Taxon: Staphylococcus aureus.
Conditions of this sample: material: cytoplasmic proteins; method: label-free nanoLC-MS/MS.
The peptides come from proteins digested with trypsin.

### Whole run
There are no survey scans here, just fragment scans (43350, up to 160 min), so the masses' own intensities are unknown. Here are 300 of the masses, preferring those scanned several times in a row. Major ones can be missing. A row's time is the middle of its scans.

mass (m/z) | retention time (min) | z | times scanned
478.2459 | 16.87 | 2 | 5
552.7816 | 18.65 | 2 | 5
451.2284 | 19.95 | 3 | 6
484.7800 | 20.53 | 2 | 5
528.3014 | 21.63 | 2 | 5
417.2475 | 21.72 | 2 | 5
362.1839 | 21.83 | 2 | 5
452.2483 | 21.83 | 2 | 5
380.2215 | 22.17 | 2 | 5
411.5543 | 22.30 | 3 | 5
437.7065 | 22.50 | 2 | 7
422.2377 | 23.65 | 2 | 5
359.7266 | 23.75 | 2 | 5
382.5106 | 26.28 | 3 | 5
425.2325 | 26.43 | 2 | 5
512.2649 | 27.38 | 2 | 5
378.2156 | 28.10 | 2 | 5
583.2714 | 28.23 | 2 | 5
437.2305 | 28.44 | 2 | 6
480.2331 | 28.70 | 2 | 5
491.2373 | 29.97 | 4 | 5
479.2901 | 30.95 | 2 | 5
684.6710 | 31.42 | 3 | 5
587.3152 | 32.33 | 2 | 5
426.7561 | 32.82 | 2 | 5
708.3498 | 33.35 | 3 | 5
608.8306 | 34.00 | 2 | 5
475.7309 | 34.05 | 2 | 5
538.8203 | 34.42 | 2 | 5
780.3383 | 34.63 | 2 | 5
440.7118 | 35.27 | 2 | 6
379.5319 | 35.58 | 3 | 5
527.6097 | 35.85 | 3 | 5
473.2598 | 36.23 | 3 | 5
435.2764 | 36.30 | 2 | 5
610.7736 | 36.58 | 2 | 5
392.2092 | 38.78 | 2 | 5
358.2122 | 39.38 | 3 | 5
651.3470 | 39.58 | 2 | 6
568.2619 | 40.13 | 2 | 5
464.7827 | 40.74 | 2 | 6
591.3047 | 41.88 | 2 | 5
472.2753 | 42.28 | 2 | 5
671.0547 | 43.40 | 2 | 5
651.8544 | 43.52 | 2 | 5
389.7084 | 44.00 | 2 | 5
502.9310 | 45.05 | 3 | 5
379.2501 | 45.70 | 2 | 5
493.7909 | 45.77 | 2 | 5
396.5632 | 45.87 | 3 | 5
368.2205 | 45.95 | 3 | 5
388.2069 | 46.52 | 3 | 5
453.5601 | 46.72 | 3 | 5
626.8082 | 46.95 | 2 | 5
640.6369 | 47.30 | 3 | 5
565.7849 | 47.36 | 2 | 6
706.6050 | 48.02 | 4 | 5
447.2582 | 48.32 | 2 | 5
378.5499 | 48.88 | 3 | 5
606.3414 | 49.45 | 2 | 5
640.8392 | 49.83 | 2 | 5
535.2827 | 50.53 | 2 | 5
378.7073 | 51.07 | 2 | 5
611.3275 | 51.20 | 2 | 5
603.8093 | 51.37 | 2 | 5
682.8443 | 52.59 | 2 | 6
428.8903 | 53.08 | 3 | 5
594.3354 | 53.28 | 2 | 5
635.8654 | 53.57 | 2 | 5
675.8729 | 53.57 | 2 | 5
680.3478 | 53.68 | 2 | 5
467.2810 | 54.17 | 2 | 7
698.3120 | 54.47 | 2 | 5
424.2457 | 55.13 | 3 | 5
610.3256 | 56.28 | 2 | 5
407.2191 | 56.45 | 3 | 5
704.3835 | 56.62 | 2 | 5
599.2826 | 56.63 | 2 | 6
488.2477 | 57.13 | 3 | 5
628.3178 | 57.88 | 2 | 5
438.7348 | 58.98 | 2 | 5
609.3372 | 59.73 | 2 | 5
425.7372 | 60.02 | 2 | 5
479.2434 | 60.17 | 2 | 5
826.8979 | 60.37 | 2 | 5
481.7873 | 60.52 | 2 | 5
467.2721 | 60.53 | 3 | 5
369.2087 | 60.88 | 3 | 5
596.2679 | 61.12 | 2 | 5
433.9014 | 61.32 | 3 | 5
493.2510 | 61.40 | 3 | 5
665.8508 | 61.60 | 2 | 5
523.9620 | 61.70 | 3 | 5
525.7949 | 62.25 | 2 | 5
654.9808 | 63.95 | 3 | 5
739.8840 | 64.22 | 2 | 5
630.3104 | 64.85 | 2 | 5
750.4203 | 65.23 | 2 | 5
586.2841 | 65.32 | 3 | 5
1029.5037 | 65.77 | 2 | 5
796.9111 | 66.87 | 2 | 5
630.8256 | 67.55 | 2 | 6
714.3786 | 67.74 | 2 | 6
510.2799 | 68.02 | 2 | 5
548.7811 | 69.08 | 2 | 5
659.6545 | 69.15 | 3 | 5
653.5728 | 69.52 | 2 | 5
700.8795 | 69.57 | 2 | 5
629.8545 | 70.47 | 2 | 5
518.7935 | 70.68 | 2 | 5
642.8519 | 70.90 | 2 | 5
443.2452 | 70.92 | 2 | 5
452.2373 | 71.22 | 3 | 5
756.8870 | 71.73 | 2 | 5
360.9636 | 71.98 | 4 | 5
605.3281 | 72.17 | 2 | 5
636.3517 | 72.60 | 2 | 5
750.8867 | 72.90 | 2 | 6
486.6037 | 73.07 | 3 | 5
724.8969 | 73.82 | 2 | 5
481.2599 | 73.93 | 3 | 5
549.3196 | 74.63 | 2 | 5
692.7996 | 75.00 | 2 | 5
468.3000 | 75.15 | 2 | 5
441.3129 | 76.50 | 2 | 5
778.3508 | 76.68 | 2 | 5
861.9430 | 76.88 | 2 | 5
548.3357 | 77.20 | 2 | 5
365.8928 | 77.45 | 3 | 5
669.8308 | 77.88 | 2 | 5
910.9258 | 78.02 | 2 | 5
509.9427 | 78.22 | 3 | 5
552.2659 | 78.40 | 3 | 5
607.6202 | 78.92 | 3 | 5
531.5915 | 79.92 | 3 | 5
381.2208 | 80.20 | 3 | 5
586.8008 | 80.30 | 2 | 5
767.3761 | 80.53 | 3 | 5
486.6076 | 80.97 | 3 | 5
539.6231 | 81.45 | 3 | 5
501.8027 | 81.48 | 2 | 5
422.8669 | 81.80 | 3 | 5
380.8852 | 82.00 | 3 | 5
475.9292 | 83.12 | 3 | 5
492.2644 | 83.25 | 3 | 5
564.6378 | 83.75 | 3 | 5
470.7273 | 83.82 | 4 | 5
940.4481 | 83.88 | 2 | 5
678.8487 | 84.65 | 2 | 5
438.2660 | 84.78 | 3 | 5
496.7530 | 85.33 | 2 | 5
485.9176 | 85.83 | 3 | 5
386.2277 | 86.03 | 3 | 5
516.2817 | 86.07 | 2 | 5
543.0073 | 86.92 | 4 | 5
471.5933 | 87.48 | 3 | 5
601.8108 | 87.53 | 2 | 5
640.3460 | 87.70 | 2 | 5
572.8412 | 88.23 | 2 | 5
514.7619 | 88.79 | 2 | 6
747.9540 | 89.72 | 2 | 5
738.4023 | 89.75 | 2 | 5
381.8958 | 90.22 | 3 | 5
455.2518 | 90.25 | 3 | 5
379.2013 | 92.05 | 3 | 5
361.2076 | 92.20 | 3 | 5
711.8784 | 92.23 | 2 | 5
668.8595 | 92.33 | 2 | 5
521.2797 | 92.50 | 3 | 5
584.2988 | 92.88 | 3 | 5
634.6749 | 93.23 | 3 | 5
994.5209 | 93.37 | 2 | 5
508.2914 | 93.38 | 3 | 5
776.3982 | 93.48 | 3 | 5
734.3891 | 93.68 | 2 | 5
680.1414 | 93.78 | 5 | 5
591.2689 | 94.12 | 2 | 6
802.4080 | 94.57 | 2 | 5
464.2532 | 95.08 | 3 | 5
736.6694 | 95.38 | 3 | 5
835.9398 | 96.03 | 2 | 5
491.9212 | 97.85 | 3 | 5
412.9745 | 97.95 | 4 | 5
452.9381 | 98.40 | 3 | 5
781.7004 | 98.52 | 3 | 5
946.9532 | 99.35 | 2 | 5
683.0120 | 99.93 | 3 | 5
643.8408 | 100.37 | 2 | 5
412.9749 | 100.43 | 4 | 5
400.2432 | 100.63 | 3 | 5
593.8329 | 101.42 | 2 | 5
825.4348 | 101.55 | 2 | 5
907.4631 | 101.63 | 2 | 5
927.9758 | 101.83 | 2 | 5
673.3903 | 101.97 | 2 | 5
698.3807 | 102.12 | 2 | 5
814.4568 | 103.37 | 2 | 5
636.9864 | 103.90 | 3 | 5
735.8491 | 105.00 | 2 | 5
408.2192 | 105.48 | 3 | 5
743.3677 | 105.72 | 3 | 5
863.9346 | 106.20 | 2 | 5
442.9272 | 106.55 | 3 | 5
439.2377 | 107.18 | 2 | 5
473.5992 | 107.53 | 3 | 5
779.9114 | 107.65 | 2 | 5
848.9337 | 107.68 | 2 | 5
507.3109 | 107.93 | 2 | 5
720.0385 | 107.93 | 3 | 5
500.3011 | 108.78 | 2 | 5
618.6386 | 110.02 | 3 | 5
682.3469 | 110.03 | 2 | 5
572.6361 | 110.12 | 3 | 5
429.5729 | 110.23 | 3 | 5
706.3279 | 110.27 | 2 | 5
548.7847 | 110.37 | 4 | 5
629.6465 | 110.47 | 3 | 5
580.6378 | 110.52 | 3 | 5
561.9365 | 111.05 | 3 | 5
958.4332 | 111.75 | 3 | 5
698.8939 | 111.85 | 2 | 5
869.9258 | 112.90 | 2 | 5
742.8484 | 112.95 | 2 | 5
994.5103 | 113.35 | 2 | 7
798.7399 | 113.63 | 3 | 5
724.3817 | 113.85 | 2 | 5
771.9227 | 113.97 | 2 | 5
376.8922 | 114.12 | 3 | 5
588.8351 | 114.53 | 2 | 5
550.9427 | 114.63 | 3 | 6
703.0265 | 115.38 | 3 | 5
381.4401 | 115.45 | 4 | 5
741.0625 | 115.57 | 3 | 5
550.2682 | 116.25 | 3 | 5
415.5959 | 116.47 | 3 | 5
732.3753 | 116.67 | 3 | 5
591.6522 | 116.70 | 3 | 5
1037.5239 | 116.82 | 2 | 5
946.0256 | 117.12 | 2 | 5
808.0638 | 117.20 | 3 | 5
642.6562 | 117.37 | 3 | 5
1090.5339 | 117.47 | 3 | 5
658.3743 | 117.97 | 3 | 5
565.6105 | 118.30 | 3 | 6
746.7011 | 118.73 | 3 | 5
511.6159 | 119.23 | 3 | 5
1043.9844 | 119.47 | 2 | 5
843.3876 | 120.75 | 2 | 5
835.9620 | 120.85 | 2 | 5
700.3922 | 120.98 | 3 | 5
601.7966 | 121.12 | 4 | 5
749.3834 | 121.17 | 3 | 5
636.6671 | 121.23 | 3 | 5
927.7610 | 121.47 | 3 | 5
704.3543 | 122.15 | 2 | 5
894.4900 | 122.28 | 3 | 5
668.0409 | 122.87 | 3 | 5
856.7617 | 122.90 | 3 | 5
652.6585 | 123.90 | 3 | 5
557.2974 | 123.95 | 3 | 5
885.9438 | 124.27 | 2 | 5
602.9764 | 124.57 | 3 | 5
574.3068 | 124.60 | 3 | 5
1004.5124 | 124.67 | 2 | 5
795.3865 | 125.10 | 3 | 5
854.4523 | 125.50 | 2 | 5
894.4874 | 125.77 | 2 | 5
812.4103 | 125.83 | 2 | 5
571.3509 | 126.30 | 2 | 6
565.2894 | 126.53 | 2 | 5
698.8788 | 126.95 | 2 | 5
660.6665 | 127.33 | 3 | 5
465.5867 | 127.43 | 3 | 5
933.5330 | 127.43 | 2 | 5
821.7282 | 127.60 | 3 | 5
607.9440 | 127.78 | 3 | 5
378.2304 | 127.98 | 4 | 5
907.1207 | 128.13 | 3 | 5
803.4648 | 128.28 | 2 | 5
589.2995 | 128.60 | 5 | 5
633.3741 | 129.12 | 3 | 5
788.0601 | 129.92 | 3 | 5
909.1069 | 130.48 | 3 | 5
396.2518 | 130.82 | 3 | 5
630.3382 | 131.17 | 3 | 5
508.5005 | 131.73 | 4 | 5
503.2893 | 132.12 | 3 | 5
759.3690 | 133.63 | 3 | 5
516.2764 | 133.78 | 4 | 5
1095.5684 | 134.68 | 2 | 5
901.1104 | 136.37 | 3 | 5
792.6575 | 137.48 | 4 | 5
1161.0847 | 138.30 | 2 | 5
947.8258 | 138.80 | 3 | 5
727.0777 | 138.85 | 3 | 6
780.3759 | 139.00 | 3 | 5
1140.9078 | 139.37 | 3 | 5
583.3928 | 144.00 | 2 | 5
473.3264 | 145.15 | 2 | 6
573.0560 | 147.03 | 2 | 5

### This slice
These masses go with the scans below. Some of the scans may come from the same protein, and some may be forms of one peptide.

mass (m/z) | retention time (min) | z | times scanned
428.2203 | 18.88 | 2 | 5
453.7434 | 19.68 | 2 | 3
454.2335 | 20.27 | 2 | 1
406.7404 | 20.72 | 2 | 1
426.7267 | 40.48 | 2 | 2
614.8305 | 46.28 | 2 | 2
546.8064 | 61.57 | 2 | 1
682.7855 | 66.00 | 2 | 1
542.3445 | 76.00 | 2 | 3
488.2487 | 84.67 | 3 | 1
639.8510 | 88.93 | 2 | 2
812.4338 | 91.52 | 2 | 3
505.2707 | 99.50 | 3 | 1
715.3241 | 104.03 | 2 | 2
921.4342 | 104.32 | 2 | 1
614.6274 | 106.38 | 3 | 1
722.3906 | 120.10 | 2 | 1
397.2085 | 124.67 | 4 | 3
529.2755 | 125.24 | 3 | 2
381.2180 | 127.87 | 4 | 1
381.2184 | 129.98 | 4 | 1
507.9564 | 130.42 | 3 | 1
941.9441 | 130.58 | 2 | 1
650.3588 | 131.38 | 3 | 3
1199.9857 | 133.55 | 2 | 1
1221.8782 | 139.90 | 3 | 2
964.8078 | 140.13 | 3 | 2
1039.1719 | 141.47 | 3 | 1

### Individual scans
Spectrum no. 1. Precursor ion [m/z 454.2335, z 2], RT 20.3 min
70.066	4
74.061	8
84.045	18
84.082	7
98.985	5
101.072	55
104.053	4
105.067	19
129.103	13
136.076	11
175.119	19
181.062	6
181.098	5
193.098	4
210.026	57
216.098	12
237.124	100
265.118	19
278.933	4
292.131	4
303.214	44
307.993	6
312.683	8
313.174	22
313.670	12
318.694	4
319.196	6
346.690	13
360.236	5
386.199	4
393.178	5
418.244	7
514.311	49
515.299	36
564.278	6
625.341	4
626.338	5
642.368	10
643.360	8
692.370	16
Peak assignments:
175.119	y(1)+ +R
303.214	y(2)+ +K
418.244	y(3)+ +N[Deamidated]
515.299	y(4)+ +P
643.360	y(5)+ +Q
265.118	b(2)+ +TY
393.178	b(3)+ +Q
626.338	y(5)-NH3+
313.670	y(5)-NH3++
74.061	a(1)+
237.124	a(2)+
292.131	internal YQ
70.066	imm(P)
84.045	imm(Q-NH3)
84.082	imm(K-NH3)
101.072	imm(Q)
136.076	imm(Y)
Proposed peptide: TYQPN[Deamidated]KR - almost certain, 99%

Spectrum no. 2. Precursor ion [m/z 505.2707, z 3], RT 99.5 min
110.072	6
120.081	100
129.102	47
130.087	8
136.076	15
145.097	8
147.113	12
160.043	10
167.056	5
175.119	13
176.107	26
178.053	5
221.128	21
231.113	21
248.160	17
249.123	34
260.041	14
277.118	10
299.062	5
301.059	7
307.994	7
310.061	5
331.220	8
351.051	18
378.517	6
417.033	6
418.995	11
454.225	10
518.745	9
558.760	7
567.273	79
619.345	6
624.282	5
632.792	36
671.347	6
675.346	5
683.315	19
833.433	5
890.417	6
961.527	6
Peak assignments:
147.113	y(1)+ +K
248.160	y(2)+ +T
833.433	y(7)+
961.527	y(8)+ +K
619.345	y(10)++ +YI
277.118	b(2)+ +FE
129.102	y(1)-H2O+
130.087	y(1)-NH3+
675.346	b(11)-H2O++
249.123	a(2)+
120.081	imm(F)
136.076	imm(Y)
Proposed peptide: FEYIKNDLKDTK - highly likely, 90%

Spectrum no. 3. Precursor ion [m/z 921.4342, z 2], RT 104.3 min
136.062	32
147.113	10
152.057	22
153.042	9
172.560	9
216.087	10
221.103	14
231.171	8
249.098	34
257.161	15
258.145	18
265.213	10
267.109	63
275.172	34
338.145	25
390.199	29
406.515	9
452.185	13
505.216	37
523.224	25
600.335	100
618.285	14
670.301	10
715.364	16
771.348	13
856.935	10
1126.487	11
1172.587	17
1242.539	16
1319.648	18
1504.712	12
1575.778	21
Peak assignments:
147.113	y(1)+ +K
275.172	y(2)+ +Q
390.199	y(3)+ +D
600.335	y(5)+ +PI
715.364	y(6)+ +D
1172.587	y(10)+
1319.648	y(11)+ +F
1504.712	y(13)+ +NA
1575.778	y(14)+ +A
267.109	b(2)+ +EH
338.145	b(3)+ +A
452.185	b(4)+ +N
523.224	b(5)+ +A
670.301	b(6)+ +F
771.348	b(7)+ +T
1242.539	b(11)+
257.161	y(2)-H2O+
258.145	y(2)-NH3+
249.098	b(2)-H2O+
505.216	b(5)-H2O+
Proposed peptide: EHANAFTELNDPIDQK - almost certain, 99%

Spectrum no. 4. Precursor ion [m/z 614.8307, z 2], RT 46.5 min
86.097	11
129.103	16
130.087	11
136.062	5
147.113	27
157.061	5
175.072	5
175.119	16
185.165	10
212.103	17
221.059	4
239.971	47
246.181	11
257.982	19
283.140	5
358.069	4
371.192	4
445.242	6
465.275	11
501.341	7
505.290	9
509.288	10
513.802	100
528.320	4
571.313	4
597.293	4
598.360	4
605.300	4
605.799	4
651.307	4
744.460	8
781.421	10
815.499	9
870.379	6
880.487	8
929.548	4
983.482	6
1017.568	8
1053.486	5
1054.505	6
Peak assignments:
147.113	y(1)+ +K
246.181	y(2)+ +V
501.341	y(5)+ +AAL
744.460	y(7)+ +KD
815.499	y(8)+ +A
929.548	y(9)+ +N
465.275	y(9)++
513.802	y(10)++ +P
571.313	y(11)++ +D
983.482	b(10)+
129.103	y(1)-H2O+
130.087	y(1)-NH3+
598.360	y(6)-H2O+
505.290	y(10)-NH3++
175.072	a(2)+
212.103	internal PN
283.140	internal PNA
371.192	internal DAAL
86.097	imm(L/I)
Proposed peptide: SDPNAKDAALVK - almost certain, 99%

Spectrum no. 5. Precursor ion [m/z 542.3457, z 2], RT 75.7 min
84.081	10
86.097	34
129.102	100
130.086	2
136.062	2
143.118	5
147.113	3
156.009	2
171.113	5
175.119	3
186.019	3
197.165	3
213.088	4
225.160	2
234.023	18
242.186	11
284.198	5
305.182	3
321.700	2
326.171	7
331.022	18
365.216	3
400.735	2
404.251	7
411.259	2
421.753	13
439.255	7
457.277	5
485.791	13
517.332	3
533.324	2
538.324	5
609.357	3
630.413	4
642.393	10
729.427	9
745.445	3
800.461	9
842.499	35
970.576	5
Peak assignments:
147.113	y(1)+ +K
305.182	y(3)+ +AS
404.251	y(4)+ +V
517.332	y(5)+ +I
630.413	y(6)+ +L
745.445	y(7)+ +D
842.499	y(8)+ +P
421.753	y(8)++
242.186	b(2)+ +LK
129.102	y(1)-H2O+
130.086	y(1)-NH3+
225.160	b(2)-NH3+
326.171	internal PDL
439.255	internal PDLI
538.324	internal PDLIV
609.357	internal PDLIVA
84.081	imm(K-NH3)
86.097	imm(L/I)
Proposed peptide: LKPDLIVASK - highly likely, 90%
Further peaks fit a co-eluting peptide: IGLASPEKIR (2+), giving b(2)+ 171.113, y(1)+ 175.119, b(3)+ 284.198, y(5)+ 642.393, y(6)+ 729.427, y(7)+ 800.461

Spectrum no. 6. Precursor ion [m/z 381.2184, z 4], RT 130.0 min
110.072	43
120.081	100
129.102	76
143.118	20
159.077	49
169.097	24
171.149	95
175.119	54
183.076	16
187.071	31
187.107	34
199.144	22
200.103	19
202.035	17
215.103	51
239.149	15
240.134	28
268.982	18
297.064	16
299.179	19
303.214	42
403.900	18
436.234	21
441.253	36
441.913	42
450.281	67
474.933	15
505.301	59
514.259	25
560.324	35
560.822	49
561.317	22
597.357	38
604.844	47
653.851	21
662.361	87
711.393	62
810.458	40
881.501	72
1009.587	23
Peak assignments:
175.119	y(1)+ +R
303.214	y(2)+ +K
450.281	y(3)+ +F
597.357	y(4)+ +F
299.179	y(4)++
711.393	y(5)+ +N
810.458	y(6)+ +V
881.501	y(7)+ +A
441.253	y(7)++
1009.587	y(8)+ +K
505.301	y(8)++
604.844	y(10)++ +AQ
662.361	y(11)++ +D
441.913	y(11)+++
474.933	y(12)+++ +V
199.144	b(2)+ +VV
560.822	y(9)-NH3++
653.851	y(11)-NH3++
171.149	a(2)+
159.077	internal DA-CO
187.071	internal DA
187.107	internal VD-CO
200.103	internal AQ
215.103	internal VD
120.081	imm(F)
Proposed peptide: VVDAQKAVNFFKR - almost certain, 99%

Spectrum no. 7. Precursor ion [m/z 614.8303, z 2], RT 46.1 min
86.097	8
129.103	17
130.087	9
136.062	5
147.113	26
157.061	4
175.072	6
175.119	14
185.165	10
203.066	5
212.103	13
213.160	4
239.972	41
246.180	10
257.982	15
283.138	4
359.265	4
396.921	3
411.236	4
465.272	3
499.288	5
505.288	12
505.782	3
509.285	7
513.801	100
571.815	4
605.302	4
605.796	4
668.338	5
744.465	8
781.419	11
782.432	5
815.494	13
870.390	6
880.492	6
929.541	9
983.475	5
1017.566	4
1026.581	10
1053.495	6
The same precursor as scan 4 and at about the same time. Shared peaks include that scan's b(10)+, y(1)+, y(2)+, y(7)+, y(8)+, y(9)+, y(9)++ and y(10)++.
Peak assignments:
147.113	y(1)+ +K
246.180	y(2)+ +V
359.265	y(3)+ +L
744.465	y(7)+
815.494	y(8)+ +A
929.541	y(9)+ +N
465.272	y(9)++
1026.581	y(10)+ +P
513.801	y(10)++
203.066	b(2)+ +SD
870.390	b(9)+
983.475	b(10)+ +L
129.103	y(1)-H2O+
130.087	y(1)-NH3+
505.288	y(10)-NH3++
175.072	a(2)+
185.165	internal LV-CO
212.103	internal PN
213.160	internal LV
283.138	internal PNA
411.236	internal PNAK
86.097	imm(L/I)
Proposed peptide: SDPNAKDAALVK - almost certain, 99%

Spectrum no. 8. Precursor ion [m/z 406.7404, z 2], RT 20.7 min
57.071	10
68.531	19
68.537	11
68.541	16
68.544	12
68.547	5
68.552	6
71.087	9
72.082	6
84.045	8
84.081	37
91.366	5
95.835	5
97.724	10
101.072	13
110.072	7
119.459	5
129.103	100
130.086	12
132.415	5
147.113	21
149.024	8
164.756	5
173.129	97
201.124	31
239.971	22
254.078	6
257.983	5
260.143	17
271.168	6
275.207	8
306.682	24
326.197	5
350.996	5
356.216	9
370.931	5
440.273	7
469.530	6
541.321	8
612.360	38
Peak assignments:
147.113	y(1)+ +K
440.273	y(3)+ +HR
541.321	y(4)+ +T
271.168	y(4)++
612.360	y(5)+ +A
306.682	y(5)++
356.216	y(6)++ +V
201.124	b(2)+ +TV
129.103	y(1)-H2O+
130.086	y(1)-NH3+
173.129	a(2)+
72.082	imm(V)
84.081	imm(K-NH3)
110.072	imm(H)
Proposed peptide: TVATHRK - almost certain, 99%

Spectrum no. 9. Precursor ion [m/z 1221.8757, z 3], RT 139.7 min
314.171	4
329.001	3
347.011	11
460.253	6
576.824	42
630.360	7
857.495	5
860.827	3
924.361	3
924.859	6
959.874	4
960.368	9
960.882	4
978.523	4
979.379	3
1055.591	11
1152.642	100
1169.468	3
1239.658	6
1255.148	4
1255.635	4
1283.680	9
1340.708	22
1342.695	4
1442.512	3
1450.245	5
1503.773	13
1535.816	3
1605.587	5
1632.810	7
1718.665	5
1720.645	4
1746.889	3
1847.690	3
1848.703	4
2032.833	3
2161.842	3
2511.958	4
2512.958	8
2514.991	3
Peak assignments:
460.253	y(4)+
630.360	y(6)+ +GI
857.495	y(9)+ +GGL
1055.591	y(11)+ +PT
1152.642	y(12)+ +P
576.824	y(12)++
1283.680	y(13)+ +M
1340.708	y(14)+ +G
1503.773	y(15)+ +Y
1632.810	y(16)+ +E
1442.512	b(13)+
1605.587	b(14)+ +Y
1718.665	b(15)+ +I
1847.690	b(16)+ +E
924.361	b(16)++
959.874	b(17)++ +A
2511.958	b(22)+
314.171	internal IEA
924.859	b(16)++ isotope
960.368	b(17)++ isotope
1848.703	b(16)+ isotope
2512.958	b(22)+ isotope
Proposed peptide: AQGNDEAHEMDEDYIEALEYGMPPTGGLGIGIDR - highly likely, 90%

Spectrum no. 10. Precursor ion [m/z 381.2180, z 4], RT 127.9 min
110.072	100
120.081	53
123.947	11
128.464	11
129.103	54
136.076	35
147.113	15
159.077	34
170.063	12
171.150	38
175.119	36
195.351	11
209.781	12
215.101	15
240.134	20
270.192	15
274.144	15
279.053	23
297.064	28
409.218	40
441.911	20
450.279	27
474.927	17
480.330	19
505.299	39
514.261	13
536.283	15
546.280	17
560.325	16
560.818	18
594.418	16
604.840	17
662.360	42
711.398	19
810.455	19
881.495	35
The same precursor as scan 6, but 2 min earlier. Recurring here: scan 6's y(5)+, y(6)+, y(7)+, y(8)++, y(10)++, y(11)++, y(11)+++ and y(12)+++.
Peak assignments:
175.119	y(1)+ +R
450.279	y(3)+ +FK
711.398	y(5)+ +NF
810.455	y(6)+ +V
881.495	y(7)+ +A
505.299	y(8)++ +K
604.840	y(10)++ +AQ
662.360	y(11)++ +D
441.911	y(11)+++
474.927	y(12)+++ +V
560.818	y(9)-NH3++
171.150	a(2)+
215.101	internal VD
120.081	imm(F)
Proposed peptide: VVDAQKAVNFFKR - almost certain, 99%

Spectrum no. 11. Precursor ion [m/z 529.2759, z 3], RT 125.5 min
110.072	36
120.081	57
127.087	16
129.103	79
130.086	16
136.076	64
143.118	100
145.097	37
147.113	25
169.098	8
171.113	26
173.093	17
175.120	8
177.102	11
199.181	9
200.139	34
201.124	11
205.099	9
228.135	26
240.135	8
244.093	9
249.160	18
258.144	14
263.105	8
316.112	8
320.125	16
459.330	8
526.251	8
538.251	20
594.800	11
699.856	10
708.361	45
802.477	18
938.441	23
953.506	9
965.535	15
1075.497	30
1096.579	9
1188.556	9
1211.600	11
Peak assignments:
147.113	y(1)+ +K
526.251	y(4)+ +SYE
938.441	y(7)+ +FQH
1075.497	y(8)+ +H
538.251	y(8)++
594.800	y(9)++ +I
708.361	y(11)++ +NL
171.113	b(2)+ +AV
129.103	y(1)-H2O+
130.086	y(1)-NH3+
258.144	y(2)-H2O+
143.118	a(2)+
200.139	internal NL-CO
228.135	internal NL
110.072	imm(H)
120.081	imm(F)
136.076	imm(Y)
Proposed peptide: AVNLIHFQHSYEK - almost certain, 99%
Further peaks fit a co-eluting peptide: TAGFDMYDLDLAKK (3+), giving b(2)+ 173.093, y(4)+ 459.330, y(8)+ 965.535, y(9)+ 1096.579, y(10)+ 1211.600

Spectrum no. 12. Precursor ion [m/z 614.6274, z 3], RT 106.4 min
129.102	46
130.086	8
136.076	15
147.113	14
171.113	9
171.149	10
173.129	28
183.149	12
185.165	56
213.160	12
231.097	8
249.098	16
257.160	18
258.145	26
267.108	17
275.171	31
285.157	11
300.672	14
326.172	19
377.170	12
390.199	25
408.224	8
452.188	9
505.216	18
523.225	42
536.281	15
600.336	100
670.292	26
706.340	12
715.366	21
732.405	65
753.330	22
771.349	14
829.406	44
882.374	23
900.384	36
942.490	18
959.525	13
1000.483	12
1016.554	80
Same neutral mass as scan 3, in a different charge state, but 2 min later. The peaks in common include that scan's b(5)+, b(6)+, b(7)+, y(1)+, y(2)+, y(3)+, y(5)+ and y(6)+.
Peak assignments:
147.113	y(1)+ +K
275.171	y(2)+ +Q
390.199	y(3)+ +D
600.336	y(5)+ +PI
300.672	y(5)++
715.366	y(6)+ +D
829.406	y(7)+ +N
942.490	y(8)+ +L
267.108	b(2)+ +EH
452.188	b(4)+ +AN
523.225	b(5)+ +A
670.292	b(6)+ +F
771.349	b(7)+ +T
900.384	b(8)+ +E
129.102	y(1)-H2O+
130.086	y(1)-NH3+
257.160	y(2)-H2O+
258.145	y(2)-NH3+
249.098	b(2)-H2O+
505.216	b(5)-H2O+
753.330	b(7)-H2O+
377.170	b(7)-H2O++
882.374	b(8)-H2O+
231.097	internal TE
326.172	internal DPI
Proposed peptide: EHANAFTELNDPIDQK - almost certain, 99%

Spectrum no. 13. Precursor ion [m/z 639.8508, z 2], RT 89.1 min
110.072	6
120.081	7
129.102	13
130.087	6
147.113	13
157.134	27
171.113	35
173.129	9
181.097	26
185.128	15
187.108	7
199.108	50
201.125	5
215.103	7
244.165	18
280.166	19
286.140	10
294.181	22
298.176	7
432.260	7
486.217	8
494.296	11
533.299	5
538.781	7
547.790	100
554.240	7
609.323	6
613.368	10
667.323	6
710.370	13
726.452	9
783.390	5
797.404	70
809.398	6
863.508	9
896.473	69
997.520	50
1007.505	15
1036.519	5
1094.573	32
Peak assignments:
147.113	y(1)+ +K
294.181	y(2)+ +F
494.296	y(4)+ +TV
609.323	y(5)+ +D
710.370	y(6)+ +T
797.404	y(7)+ +S
896.473	y(8)+ +V
997.520	y(9)+ +T
1094.573	y(10)+ +P
547.790	y(10)++
185.128	b(2)+ +IA
129.102	y(1)-H2O+
130.087	y(1)-NH3+
538.781	y(10)-H2O++
157.134	a(2)+
171.113	internal PT-CO
173.129	internal TV-CO
181.097	internal PT-H2O
187.108	internal VS
199.108	internal PT
201.125	internal TV
280.166	internal PTV-H2O
298.176	internal PTV
120.081	imm(F)
Proposed peptide: IAPTVSTDTVFK - almost certain, 99%
Further peaks fit a co-eluting peptide: DVAMHIAAINPK (2+), giving b(2)+ 215.103, y(2)+ 244.165, b(3)+ 286.140, b(5)+ 554.240, y(6)+ 613.368, b(6)+ 667.323, y(7)+ 726.452, b(8)+ 809.398, y(8)+ 863.508, b(10)+ 1036.519

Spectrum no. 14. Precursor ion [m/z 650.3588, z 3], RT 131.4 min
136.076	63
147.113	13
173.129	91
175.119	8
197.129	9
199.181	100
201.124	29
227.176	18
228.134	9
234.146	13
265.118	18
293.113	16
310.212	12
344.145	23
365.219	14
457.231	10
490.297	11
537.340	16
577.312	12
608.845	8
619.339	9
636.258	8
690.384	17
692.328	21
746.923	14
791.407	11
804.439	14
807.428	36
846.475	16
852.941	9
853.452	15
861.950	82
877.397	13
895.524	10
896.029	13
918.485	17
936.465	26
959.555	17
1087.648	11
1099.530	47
Peak assignments:
147.113	y(1)+ +K
234.146	y(2)+ +S
490.297	y(4)+ +KQ
619.339	y(5)+ +E
846.475	y(7)+ +NI
959.555	y(8)+ +L
1087.648	y(9)+ +K
608.845	y(10)++ +E
690.384	y(11)++ +Y
746.923	y(12)++ +L
804.439	y(13)++ +D
861.950	y(14)++ +D
918.485	y(15)++ +I
227.176	b(2)+ +LI
457.231	b(4)+ +DD
852.941	y(14)-H2O++
199.181	a(2)+
228.134	internal LN
265.118	internal YE-CO
293.113	internal YE
344.145	internal IDD
136.076	imm(Y)
Proposed peptide: LIDDLYEKLNIEKQSK - almost certain, 99%

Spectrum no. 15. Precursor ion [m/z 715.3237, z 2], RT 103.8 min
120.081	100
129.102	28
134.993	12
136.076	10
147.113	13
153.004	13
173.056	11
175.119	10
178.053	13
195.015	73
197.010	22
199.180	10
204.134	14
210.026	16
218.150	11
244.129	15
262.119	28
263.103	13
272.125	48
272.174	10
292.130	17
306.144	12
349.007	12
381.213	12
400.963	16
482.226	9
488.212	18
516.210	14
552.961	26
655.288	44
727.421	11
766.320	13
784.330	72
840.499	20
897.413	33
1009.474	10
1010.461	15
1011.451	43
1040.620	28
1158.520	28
Peak assignments: no ion series assigned
Proposed peptide: not identified

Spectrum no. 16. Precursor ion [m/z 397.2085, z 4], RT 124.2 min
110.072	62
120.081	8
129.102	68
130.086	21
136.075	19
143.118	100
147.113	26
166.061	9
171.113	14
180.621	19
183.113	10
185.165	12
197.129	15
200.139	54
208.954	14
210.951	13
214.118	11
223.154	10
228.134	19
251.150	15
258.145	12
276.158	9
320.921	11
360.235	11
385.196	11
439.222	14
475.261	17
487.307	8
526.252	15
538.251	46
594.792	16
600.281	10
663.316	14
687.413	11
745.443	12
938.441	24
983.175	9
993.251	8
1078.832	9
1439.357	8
Same neutral mass as scan 11, in a different charge state. Recurring here: scan 11's b(2)+, y(1)+, y(4)+, y(7)+, y(8)++ and y(9)++.
Peak assignments:
147.113	y(1)+ +K
276.158	y(2)+ +E
439.222	y(3)+ +Y
526.252	y(4)+ +S
663.316	y(5)+ +H
938.441	y(7)+ +FQ
538.251	y(8)++ +H
594.792	y(9)++ +I
171.113	b(2)+ +AV
129.102	y(1)-H2O+
130.086	y(1)-NH3+
258.145	y(2)-H2O+
143.118	a(2)+
200.139	internal NL-CO
214.118	internal VN
223.154	internal IH-CO
228.134	internal NL
251.150	internal IH
110.072	imm(H)
120.081	imm(F)
136.075	imm(Y)
Proposed peptide: AVNLIHFQHSYEK - almost certain, 99%

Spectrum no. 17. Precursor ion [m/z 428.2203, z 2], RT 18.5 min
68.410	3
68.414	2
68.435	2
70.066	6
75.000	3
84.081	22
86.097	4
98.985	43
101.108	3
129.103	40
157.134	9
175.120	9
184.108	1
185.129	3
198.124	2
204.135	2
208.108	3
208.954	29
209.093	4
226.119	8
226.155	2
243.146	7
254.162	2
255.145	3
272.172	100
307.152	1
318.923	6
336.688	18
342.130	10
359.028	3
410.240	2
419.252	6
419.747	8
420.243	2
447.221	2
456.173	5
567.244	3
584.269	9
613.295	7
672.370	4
Peak assignments:
175.120	y(1)+ +R
272.172	y(2)+ +P
613.295	y(5)+ +PED
307.152	y(5)++
243.146	b(2)+ +KN
584.269	b(5)+ +PED
254.162	y(2)-H2O+
255.145	y(2)-NH3+
226.119	b(2)-NH3+
567.244	b(5)-NH3+
101.108	a(1)+
342.130	internal PED
456.173	internal NPED
70.066	imm(P)
84.081	imm(K-NH3)
Proposed peptide: KNPEDPR - highly likely, 95%

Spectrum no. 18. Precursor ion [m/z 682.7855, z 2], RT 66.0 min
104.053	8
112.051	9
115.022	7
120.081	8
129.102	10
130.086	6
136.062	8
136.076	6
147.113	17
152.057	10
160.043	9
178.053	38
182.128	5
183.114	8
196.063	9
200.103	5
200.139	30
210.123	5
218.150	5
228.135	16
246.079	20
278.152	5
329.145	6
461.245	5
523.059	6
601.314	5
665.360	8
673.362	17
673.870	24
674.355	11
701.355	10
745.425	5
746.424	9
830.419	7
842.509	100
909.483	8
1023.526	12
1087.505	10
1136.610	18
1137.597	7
Peak assignments: no ion series assigned
Proposed peptide: no peptide assigned

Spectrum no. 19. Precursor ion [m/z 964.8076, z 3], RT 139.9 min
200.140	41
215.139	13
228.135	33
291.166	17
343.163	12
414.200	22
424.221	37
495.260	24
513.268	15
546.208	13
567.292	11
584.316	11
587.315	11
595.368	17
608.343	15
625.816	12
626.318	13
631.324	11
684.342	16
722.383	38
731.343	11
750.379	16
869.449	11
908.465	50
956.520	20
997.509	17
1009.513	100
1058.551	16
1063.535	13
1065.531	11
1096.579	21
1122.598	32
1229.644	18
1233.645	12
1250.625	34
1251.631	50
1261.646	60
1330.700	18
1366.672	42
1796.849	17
Peak assignments:
424.221	y(4)+
495.260	y(5)+ +A
608.343	y(6)+ +L
722.383	y(7)+ +N
908.465	y(8)+ +W
1009.513	y(9)+ +T
1122.598	y(10)+ +I
1251.631	y(11)+ +E
626.318	y(11)++
1366.672	y(12)+ +D
1796.849	y(16)+
228.135	b(2)+ +NL
343.163	b(3)+ +D
414.200	b(4)+ +A
513.268	b(5)+ +V
869.449	b(8)+ +KNN
997.509	b(9)+ +Q
1096.579	b(10)+ +V
200.140	a(2)+
215.139	internal IT
Proposed peptide: NLDAVKNNQVSDDLDEITWNLAGGYK - almost certain, 99%

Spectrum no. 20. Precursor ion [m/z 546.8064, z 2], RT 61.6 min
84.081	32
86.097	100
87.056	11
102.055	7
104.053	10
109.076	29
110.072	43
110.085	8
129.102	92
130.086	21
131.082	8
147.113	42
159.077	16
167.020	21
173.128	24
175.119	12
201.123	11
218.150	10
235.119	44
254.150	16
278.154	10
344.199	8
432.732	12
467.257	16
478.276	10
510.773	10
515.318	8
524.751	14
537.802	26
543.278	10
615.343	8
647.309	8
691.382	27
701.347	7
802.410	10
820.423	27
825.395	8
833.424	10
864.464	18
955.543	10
Peak assignments:
147.113	y(1)+ +K
218.150	y(2)+ +A
515.318	y(5)+ +SPL
955.543	y(9)+
478.276	y(9)++
235.119	b(2)+ +HP
129.102	y(1)-H2O+
130.086	y(1)-NH3+
201.123	y(2)-NH3+
647.309	b(6)-H2O+
537.802	precursor-H2O++
84.081	imm(K-NH3)
86.097	imm(L/I)
102.055	imm(E)
110.072	imm(H)
Proposed peptide: HPTEISPLAK - almost certain, 99%

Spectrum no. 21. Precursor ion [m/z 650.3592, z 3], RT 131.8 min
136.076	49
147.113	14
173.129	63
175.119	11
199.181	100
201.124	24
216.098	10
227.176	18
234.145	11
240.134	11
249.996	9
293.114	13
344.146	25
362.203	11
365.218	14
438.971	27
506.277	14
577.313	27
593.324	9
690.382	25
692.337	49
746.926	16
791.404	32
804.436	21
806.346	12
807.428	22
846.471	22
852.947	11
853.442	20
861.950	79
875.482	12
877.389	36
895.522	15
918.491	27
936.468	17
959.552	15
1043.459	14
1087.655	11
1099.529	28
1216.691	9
The same precursor as scan 14 and at about the same time. Recurring here: scan 14's y(7)+, y(8)+, y(9)+, y(11)++, y(12)++, y(13)++, y(14)++ and y(15)++.
Peak assignments:
147.113	y(1)+ +K
234.145	y(2)+ +S
362.203	y(3)+ +Q
846.471	y(7)+
959.552	y(8)+ +L
1087.655	y(9)+ +K
1216.691	y(10)+ +E
690.382	y(11)++ +Y
746.926	y(12)++ +L
804.436	y(13)++ +D
861.950	y(14)++ +D
918.491	y(15)++ +I
227.176	b(2)+ +LI
852.947	y(14)-H2O++
853.442	y(14)-NH3++
199.181	a(2)+
216.098	internal QS
293.114	internal YE
344.146	internal IDD
136.076	imm(Y)
Proposed peptide: LIDDLYEKLNIEKQSK - almost certain, 99%

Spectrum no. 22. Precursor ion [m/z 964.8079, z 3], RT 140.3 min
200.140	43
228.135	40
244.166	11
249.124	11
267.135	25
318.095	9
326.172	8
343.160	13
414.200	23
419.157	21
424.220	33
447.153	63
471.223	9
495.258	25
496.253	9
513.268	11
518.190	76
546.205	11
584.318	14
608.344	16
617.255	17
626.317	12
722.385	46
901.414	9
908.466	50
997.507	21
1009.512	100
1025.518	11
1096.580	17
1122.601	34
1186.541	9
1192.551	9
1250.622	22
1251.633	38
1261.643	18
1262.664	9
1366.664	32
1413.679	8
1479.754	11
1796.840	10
Same precursor as scan 19 and at about the same time. The peaks in common include that scan's y(6)+, y(7)+, y(8)+, y(9)+, y(10)+, y(11)+, y(12)+ and y(16)+.
Peak assignments:
424.220	y(4)+
495.258	y(5)+ +A
608.344	y(6)+ +L
722.385	y(7)+ +N
908.466	y(8)+ +W
1009.512	y(9)+ +T
1122.601	y(10)+ +I
1251.633	y(11)+ +E
1366.664	y(12)+ +D
1479.754	y(13)+ +L
1796.840	y(16)+ +SDD
228.135	b(2)+ +NL
343.160	b(3)+ +D
414.200	b(4)+ +A
513.268	b(5)+ +V
997.507	b(9)+
1096.580	b(10)+ +V
496.253	y(9)-H2O++
200.140	a(2)+
318.095	internal SDD
Proposed peptide: NLDAVKNNQVSDDLDEITWNLAGGYK - almost certain, 99%

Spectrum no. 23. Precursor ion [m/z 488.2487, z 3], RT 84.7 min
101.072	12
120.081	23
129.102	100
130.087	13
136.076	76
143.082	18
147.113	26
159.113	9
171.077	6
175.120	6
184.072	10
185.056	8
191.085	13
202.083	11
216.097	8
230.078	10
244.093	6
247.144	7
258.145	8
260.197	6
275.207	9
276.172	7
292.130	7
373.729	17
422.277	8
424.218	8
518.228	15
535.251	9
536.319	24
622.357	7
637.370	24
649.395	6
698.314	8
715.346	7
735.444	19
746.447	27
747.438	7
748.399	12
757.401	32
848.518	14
Peak assignments:
147.113	y(1)+ +K
275.207	y(2)+ +K
422.277	y(3)+ +F
536.319	y(4)+ +N
637.370	y(5)+ +T
535.251	b(4)+
698.314	b(5)+ +Y
129.102	y(1)-H2O+
130.087	y(1)-NH3+
748.399	y(6)-NH3+
518.228	b(4)-NH3+
101.072	imm(Q)
120.081	imm(F)
136.076	imm(Y)
Proposed peptide: KYDQYQTNFKK - almost certain, 99%

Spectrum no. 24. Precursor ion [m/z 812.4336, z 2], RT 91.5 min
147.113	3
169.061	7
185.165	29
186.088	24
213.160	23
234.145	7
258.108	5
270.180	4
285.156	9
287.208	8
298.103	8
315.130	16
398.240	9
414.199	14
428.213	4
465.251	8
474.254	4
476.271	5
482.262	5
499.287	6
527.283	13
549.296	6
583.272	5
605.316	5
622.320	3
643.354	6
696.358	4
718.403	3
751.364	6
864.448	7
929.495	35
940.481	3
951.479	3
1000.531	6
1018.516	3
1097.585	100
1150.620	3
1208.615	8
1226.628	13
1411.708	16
Peak assignments:
147.113	y(1)+ +K
234.145	y(2)+ +S
476.271	y(4)+ +EI
605.316	y(5)+ +E
718.403	y(6)+ +L
929.495	y(8)+ +PN
465.251	y(8)++
1000.531	y(9)+ +A
1097.585	y(10)+ +P
549.296	y(10)++
1226.628	y(11)+ +E
1411.708	y(13)+ +GQ
213.160	b(2)+ +IV
270.180	b(3)+ +G
398.240	b(4)+ +Q
527.283	b(5)+ +E
1208.615	y(11)-H2O+
185.165	a(2)+
499.287	a(5)+
186.088	internal GQ
258.108	internal QE
285.156	internal VGQ
315.130	internal GQE
414.199	internal VGQE
583.272	internal PNLEE
622.320	internal PAPNLE
696.358	internal PNLEEI
Proposed peptide: IVGQEPAPNLEEISK - almost certain, 99%

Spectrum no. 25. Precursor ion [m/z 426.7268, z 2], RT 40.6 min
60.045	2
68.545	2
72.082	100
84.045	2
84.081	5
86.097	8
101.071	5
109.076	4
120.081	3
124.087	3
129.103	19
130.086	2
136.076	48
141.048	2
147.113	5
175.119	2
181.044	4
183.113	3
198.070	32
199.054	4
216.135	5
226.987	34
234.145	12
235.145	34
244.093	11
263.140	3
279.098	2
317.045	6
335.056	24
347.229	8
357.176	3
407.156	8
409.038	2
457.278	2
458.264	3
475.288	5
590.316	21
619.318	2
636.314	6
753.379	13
Peak assignments:
147.113	y(1)+ +K
234.145	y(2)+ +S
347.229	y(3)+ +L
475.288	y(4)+ +Q
590.316	y(5)+ +D
753.379	y(6)+ +Y
263.140	b(2)+ +VY
129.103	y(1)-H2O+
130.086	y(1)-NH3+
216.135	y(2)-H2O+
457.278	y(4)-H2O+
458.264	y(4)-NH3+
235.145	a(2)+
244.093	internal DQ
279.098	internal YD
357.176	internal DQL
407.156	internal YDQ
60.045	imm(S)
72.082	imm(V)
84.045	imm(Q-NH3)
84.081	imm(K-NH3)
86.097	imm(L/I)
101.071	imm(Q)
136.076	imm(Y)
Proposed peptide: VYDQLSK - almost certain, 99%

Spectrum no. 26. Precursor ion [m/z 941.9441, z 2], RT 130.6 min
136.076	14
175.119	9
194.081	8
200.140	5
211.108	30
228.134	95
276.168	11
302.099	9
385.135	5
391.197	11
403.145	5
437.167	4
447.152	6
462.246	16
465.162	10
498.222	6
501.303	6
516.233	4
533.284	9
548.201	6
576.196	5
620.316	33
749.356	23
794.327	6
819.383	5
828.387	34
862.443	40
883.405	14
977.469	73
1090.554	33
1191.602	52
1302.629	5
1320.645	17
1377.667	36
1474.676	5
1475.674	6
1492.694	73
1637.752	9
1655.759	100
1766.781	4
Peak assignments:
175.119	y(1)+ +R
276.168	y(2)+ +T
462.246	y(3)+ +W
533.284	y(4)+ +A
620.316	y(5)+ +S
749.356	y(6)+ +E
862.443	y(7)+ +L
977.469	y(8)+ +D
1090.554	y(9)+ +I
1191.602	y(10)+ +T
1320.645	y(11)+ +E
1377.667	y(12)+ +G
1492.694	y(13)+ +N[Deamidated]
1655.759	y(14)+ +Y
828.387	y(14)++
228.134	b(2)+ +VQ
391.197	b(3)+ +Y
1302.629	y(11)-H2O+
1474.676	y(13)-H2O+
1475.674	y(13)-NH3+
1637.752	y(14)-H2O+
819.383	y(14)-H2O++
1766.781	y(15)-NH3+
883.405	y(15)-H2O++
211.108	b(2)-NH3+
200.140	a(2)+
302.099	internal N[Deamidated]GE
403.145	internal N[Deamidated]GET
465.162	internal YN[Deamidated]GE
136.076	imm(Y)
Proposed peptide: VQYN[Deamidated]GETIDLESAWTR - almost certain, 99%

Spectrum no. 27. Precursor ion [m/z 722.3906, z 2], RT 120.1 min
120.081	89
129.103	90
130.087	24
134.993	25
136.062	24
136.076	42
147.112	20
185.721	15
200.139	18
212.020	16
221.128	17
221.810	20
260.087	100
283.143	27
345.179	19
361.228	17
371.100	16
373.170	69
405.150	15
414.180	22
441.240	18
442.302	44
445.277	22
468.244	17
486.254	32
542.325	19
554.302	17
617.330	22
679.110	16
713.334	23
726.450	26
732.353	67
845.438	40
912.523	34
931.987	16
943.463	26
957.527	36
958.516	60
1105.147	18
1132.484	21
Peak assignments:
147.112	y(1)+ +K
445.277	y(5)+
617.330	y(7)+ +GD
732.353	y(8)+ +N[Deamidated]
845.438	y(9)+ +L
958.516	y(10)+ +L
260.087	b(3)+ +SGD
373.170	b(4)+ +L
486.254	b(5)+ +I
129.103	y(1)-H2O+
130.087	y(1)-NH3+
468.244	b(5)-H2O+
345.179	a(4)+
Proposed peptide: SGDLILLN[Deamidated]GDLGAGK - almost certain, 99%

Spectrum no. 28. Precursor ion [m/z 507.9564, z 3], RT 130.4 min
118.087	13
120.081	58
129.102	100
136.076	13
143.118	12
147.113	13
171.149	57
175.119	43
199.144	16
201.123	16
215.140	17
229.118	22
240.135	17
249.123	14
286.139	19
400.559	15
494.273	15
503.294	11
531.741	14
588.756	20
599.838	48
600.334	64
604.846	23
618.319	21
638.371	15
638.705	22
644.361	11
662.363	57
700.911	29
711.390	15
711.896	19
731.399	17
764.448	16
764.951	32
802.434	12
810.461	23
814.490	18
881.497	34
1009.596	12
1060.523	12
Same neutral mass as scan 6, in a different charge state and at about the same time. Recurring here: scan 6's b(2)+, y(1)+, y(5)+, y(6)+, y(7)+, y(8)+, y(10)++ and y(11)++.
Peak assignments:
175.119	y(1)+ +R
711.390	y(5)+
810.461	y(6)+ +V
881.497	y(7)+ +A
1009.596	y(8)+ +K
604.846	y(10)++ +AQ
662.363	y(11)++ +D
711.896	y(12)++ +V
199.144	b(2)+ +VV
171.149	a(2)+
286.139	internal VDA
120.081	imm(F)
Proposed peptide: VVDAQKAVNFFKR - almost certain, 99%

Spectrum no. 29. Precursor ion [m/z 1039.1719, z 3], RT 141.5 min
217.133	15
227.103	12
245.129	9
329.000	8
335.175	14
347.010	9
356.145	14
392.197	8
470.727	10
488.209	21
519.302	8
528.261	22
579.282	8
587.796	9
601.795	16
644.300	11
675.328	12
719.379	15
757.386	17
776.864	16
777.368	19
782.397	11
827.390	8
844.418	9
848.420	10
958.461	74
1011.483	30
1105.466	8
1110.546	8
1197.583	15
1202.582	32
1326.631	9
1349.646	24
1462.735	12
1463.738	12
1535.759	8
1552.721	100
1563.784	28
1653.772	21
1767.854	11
Peak assignments: no ion series assigned
Proposed peptide: no reliable match

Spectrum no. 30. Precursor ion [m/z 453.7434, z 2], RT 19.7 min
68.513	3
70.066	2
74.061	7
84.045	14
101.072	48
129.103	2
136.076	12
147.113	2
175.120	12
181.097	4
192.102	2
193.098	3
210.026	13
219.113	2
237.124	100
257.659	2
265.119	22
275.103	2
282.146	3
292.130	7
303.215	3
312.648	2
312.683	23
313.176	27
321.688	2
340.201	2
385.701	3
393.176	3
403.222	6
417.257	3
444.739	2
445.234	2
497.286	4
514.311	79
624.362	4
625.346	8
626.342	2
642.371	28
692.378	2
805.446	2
Compared with scan 1, the neutral mass is about 0.98 Da lighter. Shared peaks include scan 1's b(2)+, b(3)+, y(1)+ and y(2)+. Shifted by that mass: scan 1's y(3)+ to 417.257, y(4)+ to 514.311, y(5)+ to 642.371.
Peak assignments:
175.120	y(1)+ +R
303.215	y(2)+ +K
417.257	y(3)+ +N
514.311	y(4)+ +P
257.659	y(4)++
642.371	y(5)+ +Q
321.688	y(5)++
403.222	y(6)++ +Y
265.119	b(2)+ +TY
393.176	b(3)+ +Q
497.286	y(4)-NH3+
625.346	y(5)-NH3+
313.176	y(5)-NH3++
74.061	a(1)+
237.124	a(2)+
444.739	precursor-H2O++
445.234	precursor-NH3++
292.130	internal YQ
340.201	internal PNK
70.066	imm(P)
84.045	imm(Q-NH3)
101.072	imm(Q)
136.076	imm(Y)
Proposed peptide: TYQPNKR - almost certain, 99%

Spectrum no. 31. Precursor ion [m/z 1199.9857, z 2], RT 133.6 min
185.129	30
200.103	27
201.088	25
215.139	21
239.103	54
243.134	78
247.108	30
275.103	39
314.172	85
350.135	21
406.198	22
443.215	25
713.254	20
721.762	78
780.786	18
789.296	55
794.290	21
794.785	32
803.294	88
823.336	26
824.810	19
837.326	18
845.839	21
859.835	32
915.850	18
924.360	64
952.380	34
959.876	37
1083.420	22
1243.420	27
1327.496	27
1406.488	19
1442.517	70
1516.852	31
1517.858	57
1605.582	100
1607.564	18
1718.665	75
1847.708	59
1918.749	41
Against scan 9, the neutral mass is about 1264.65 Da lighter. The peaks in common include scan 9's b(13)+, b(14)+, b(15)+, b(16)+, b(16)++ and b(17)++.
Peak assignments:
239.103	y(2)+ +YG
200.103	b(2)+ +AQ
823.336	b(8)+
952.380	b(9)+ +E
1083.420	b(10)+ +M
1327.496	b(12)+ +DE
1442.517	b(13)+ +D
721.762	b(13)++
1605.582	b(14)+ +Y
803.294	b(14)++
1718.665	b(15)+ +I
859.835	b(15)++
1847.708	b(16)+ +E
924.360	b(16)++
1918.749	b(17)+ +A
959.876	b(17)++
350.135	y(3)-H2O+
713.254	b(13)-NH3++
794.290	b(14)-H2O++
794.785	b(14)-NH3++
915.850	b(16)-NH3++
185.129	internal AL
201.088	internal EA
215.139	internal IE-CO
243.134	internal IE
314.172	internal IEA
406.198	internal YIE
443.215	internal EALE
Proposed peptide: AQGNDEAHEMDEDYIEALEYG - almost certain, 99%

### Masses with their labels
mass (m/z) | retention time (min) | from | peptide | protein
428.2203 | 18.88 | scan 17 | KNPEDPR | lysS
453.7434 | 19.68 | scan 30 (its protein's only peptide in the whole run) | TYQPNKR | rpmH (rests on one peptide)
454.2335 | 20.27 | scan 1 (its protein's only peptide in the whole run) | TYQPN[Deamidated]KR | rpmH (rests on one peptide)
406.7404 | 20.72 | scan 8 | TVATHRK | Fibrinogen-binding protein (A0AB37XPR2)
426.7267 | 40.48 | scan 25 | VYDQLSK | sirA
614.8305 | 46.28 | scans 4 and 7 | SDPNAKDAALVK | sirA
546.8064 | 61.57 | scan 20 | HPTEISPLAK | lysS
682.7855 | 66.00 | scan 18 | unlabelled | -
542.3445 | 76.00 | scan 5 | LKPDLIVASK | sirA
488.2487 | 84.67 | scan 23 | KYDQYQTNFKK | Fibrinogen-binding protein (A0AB37XPR2)
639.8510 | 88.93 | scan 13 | IAPTVSTDTVFK | sirA
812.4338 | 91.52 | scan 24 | IVGQEPAPNLEEISK | sirA
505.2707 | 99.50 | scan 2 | FEYIKNDLKDTK | sirA
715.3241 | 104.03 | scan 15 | unlabelled | -
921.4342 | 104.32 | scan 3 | EHANAFTELNDPIDQK | lysS
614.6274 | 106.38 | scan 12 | EHANAFTELNDPIDQK | lysS
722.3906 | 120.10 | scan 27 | SGDLILLN[Deamidated]GDLGAGK | tsaE
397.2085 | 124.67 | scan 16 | AVNLIHFQHSYEK | Fibrinogen-binding protein (A0AB37XPR2)
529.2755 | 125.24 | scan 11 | AVNLIHFQHSYEK | Fibrinogen-binding protein (A0AB37XPR2)
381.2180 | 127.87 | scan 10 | VVDAQKAVNFFKR | Fibrinogen-binding protein (A0AB37XPR2)
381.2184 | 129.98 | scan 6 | VVDAQKAVNFFKR | Fibrinogen-binding protein (A0AB37XPR2)
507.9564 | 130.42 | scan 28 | VVDAQKAVNFFKR | Fibrinogen-binding protein (A0AB37XPR2)
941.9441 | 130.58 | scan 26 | VQYN[Deamidated]GETIDLESAWTR | lysS
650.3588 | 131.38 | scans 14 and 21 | LIDDLYEKLNIEKQSK | sirA
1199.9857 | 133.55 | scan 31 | AQGNDEAHEMDEDYIEALEYG | lysS
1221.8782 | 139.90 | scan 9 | AQGNDEAHEMDEDYIEALEYGMPPTGGLGIGIDR | lysS
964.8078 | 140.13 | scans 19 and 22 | NLDAVKNNQVSDDLDEITWNLAGGYK | sirA
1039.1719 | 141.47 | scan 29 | unlabelled | -

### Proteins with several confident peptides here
- Scans 2, 4, 5, 7, 13, 14, 19, 21, 22, 24 and 25: 8 peptides of Staphyloferrin B ABC transporter substrate-binding protein SirA (sirA, A0AAP6WSD9). These scans cover residues 87-123, 129-147, 260-271, 285-310 and 315-330 of its 330 residues.
- Scans 3, 9, 12, 17, 20, 26 and 31: 6 peptides of Lysine--tRNA ligase (lysS, P67609). These scans cover residues 303-318, 384-400, 413-428 and 439-472 of its 495 residues.
- Scans 6, 8, 10, 11, 16, 23 and 28: 4 peptides of Fibrinogen-binding protein (EIH03_15815, A0AB37XPR2). These scans cover residues 36-46, 52-64, 67-73 and 77-89 of its 106 residues.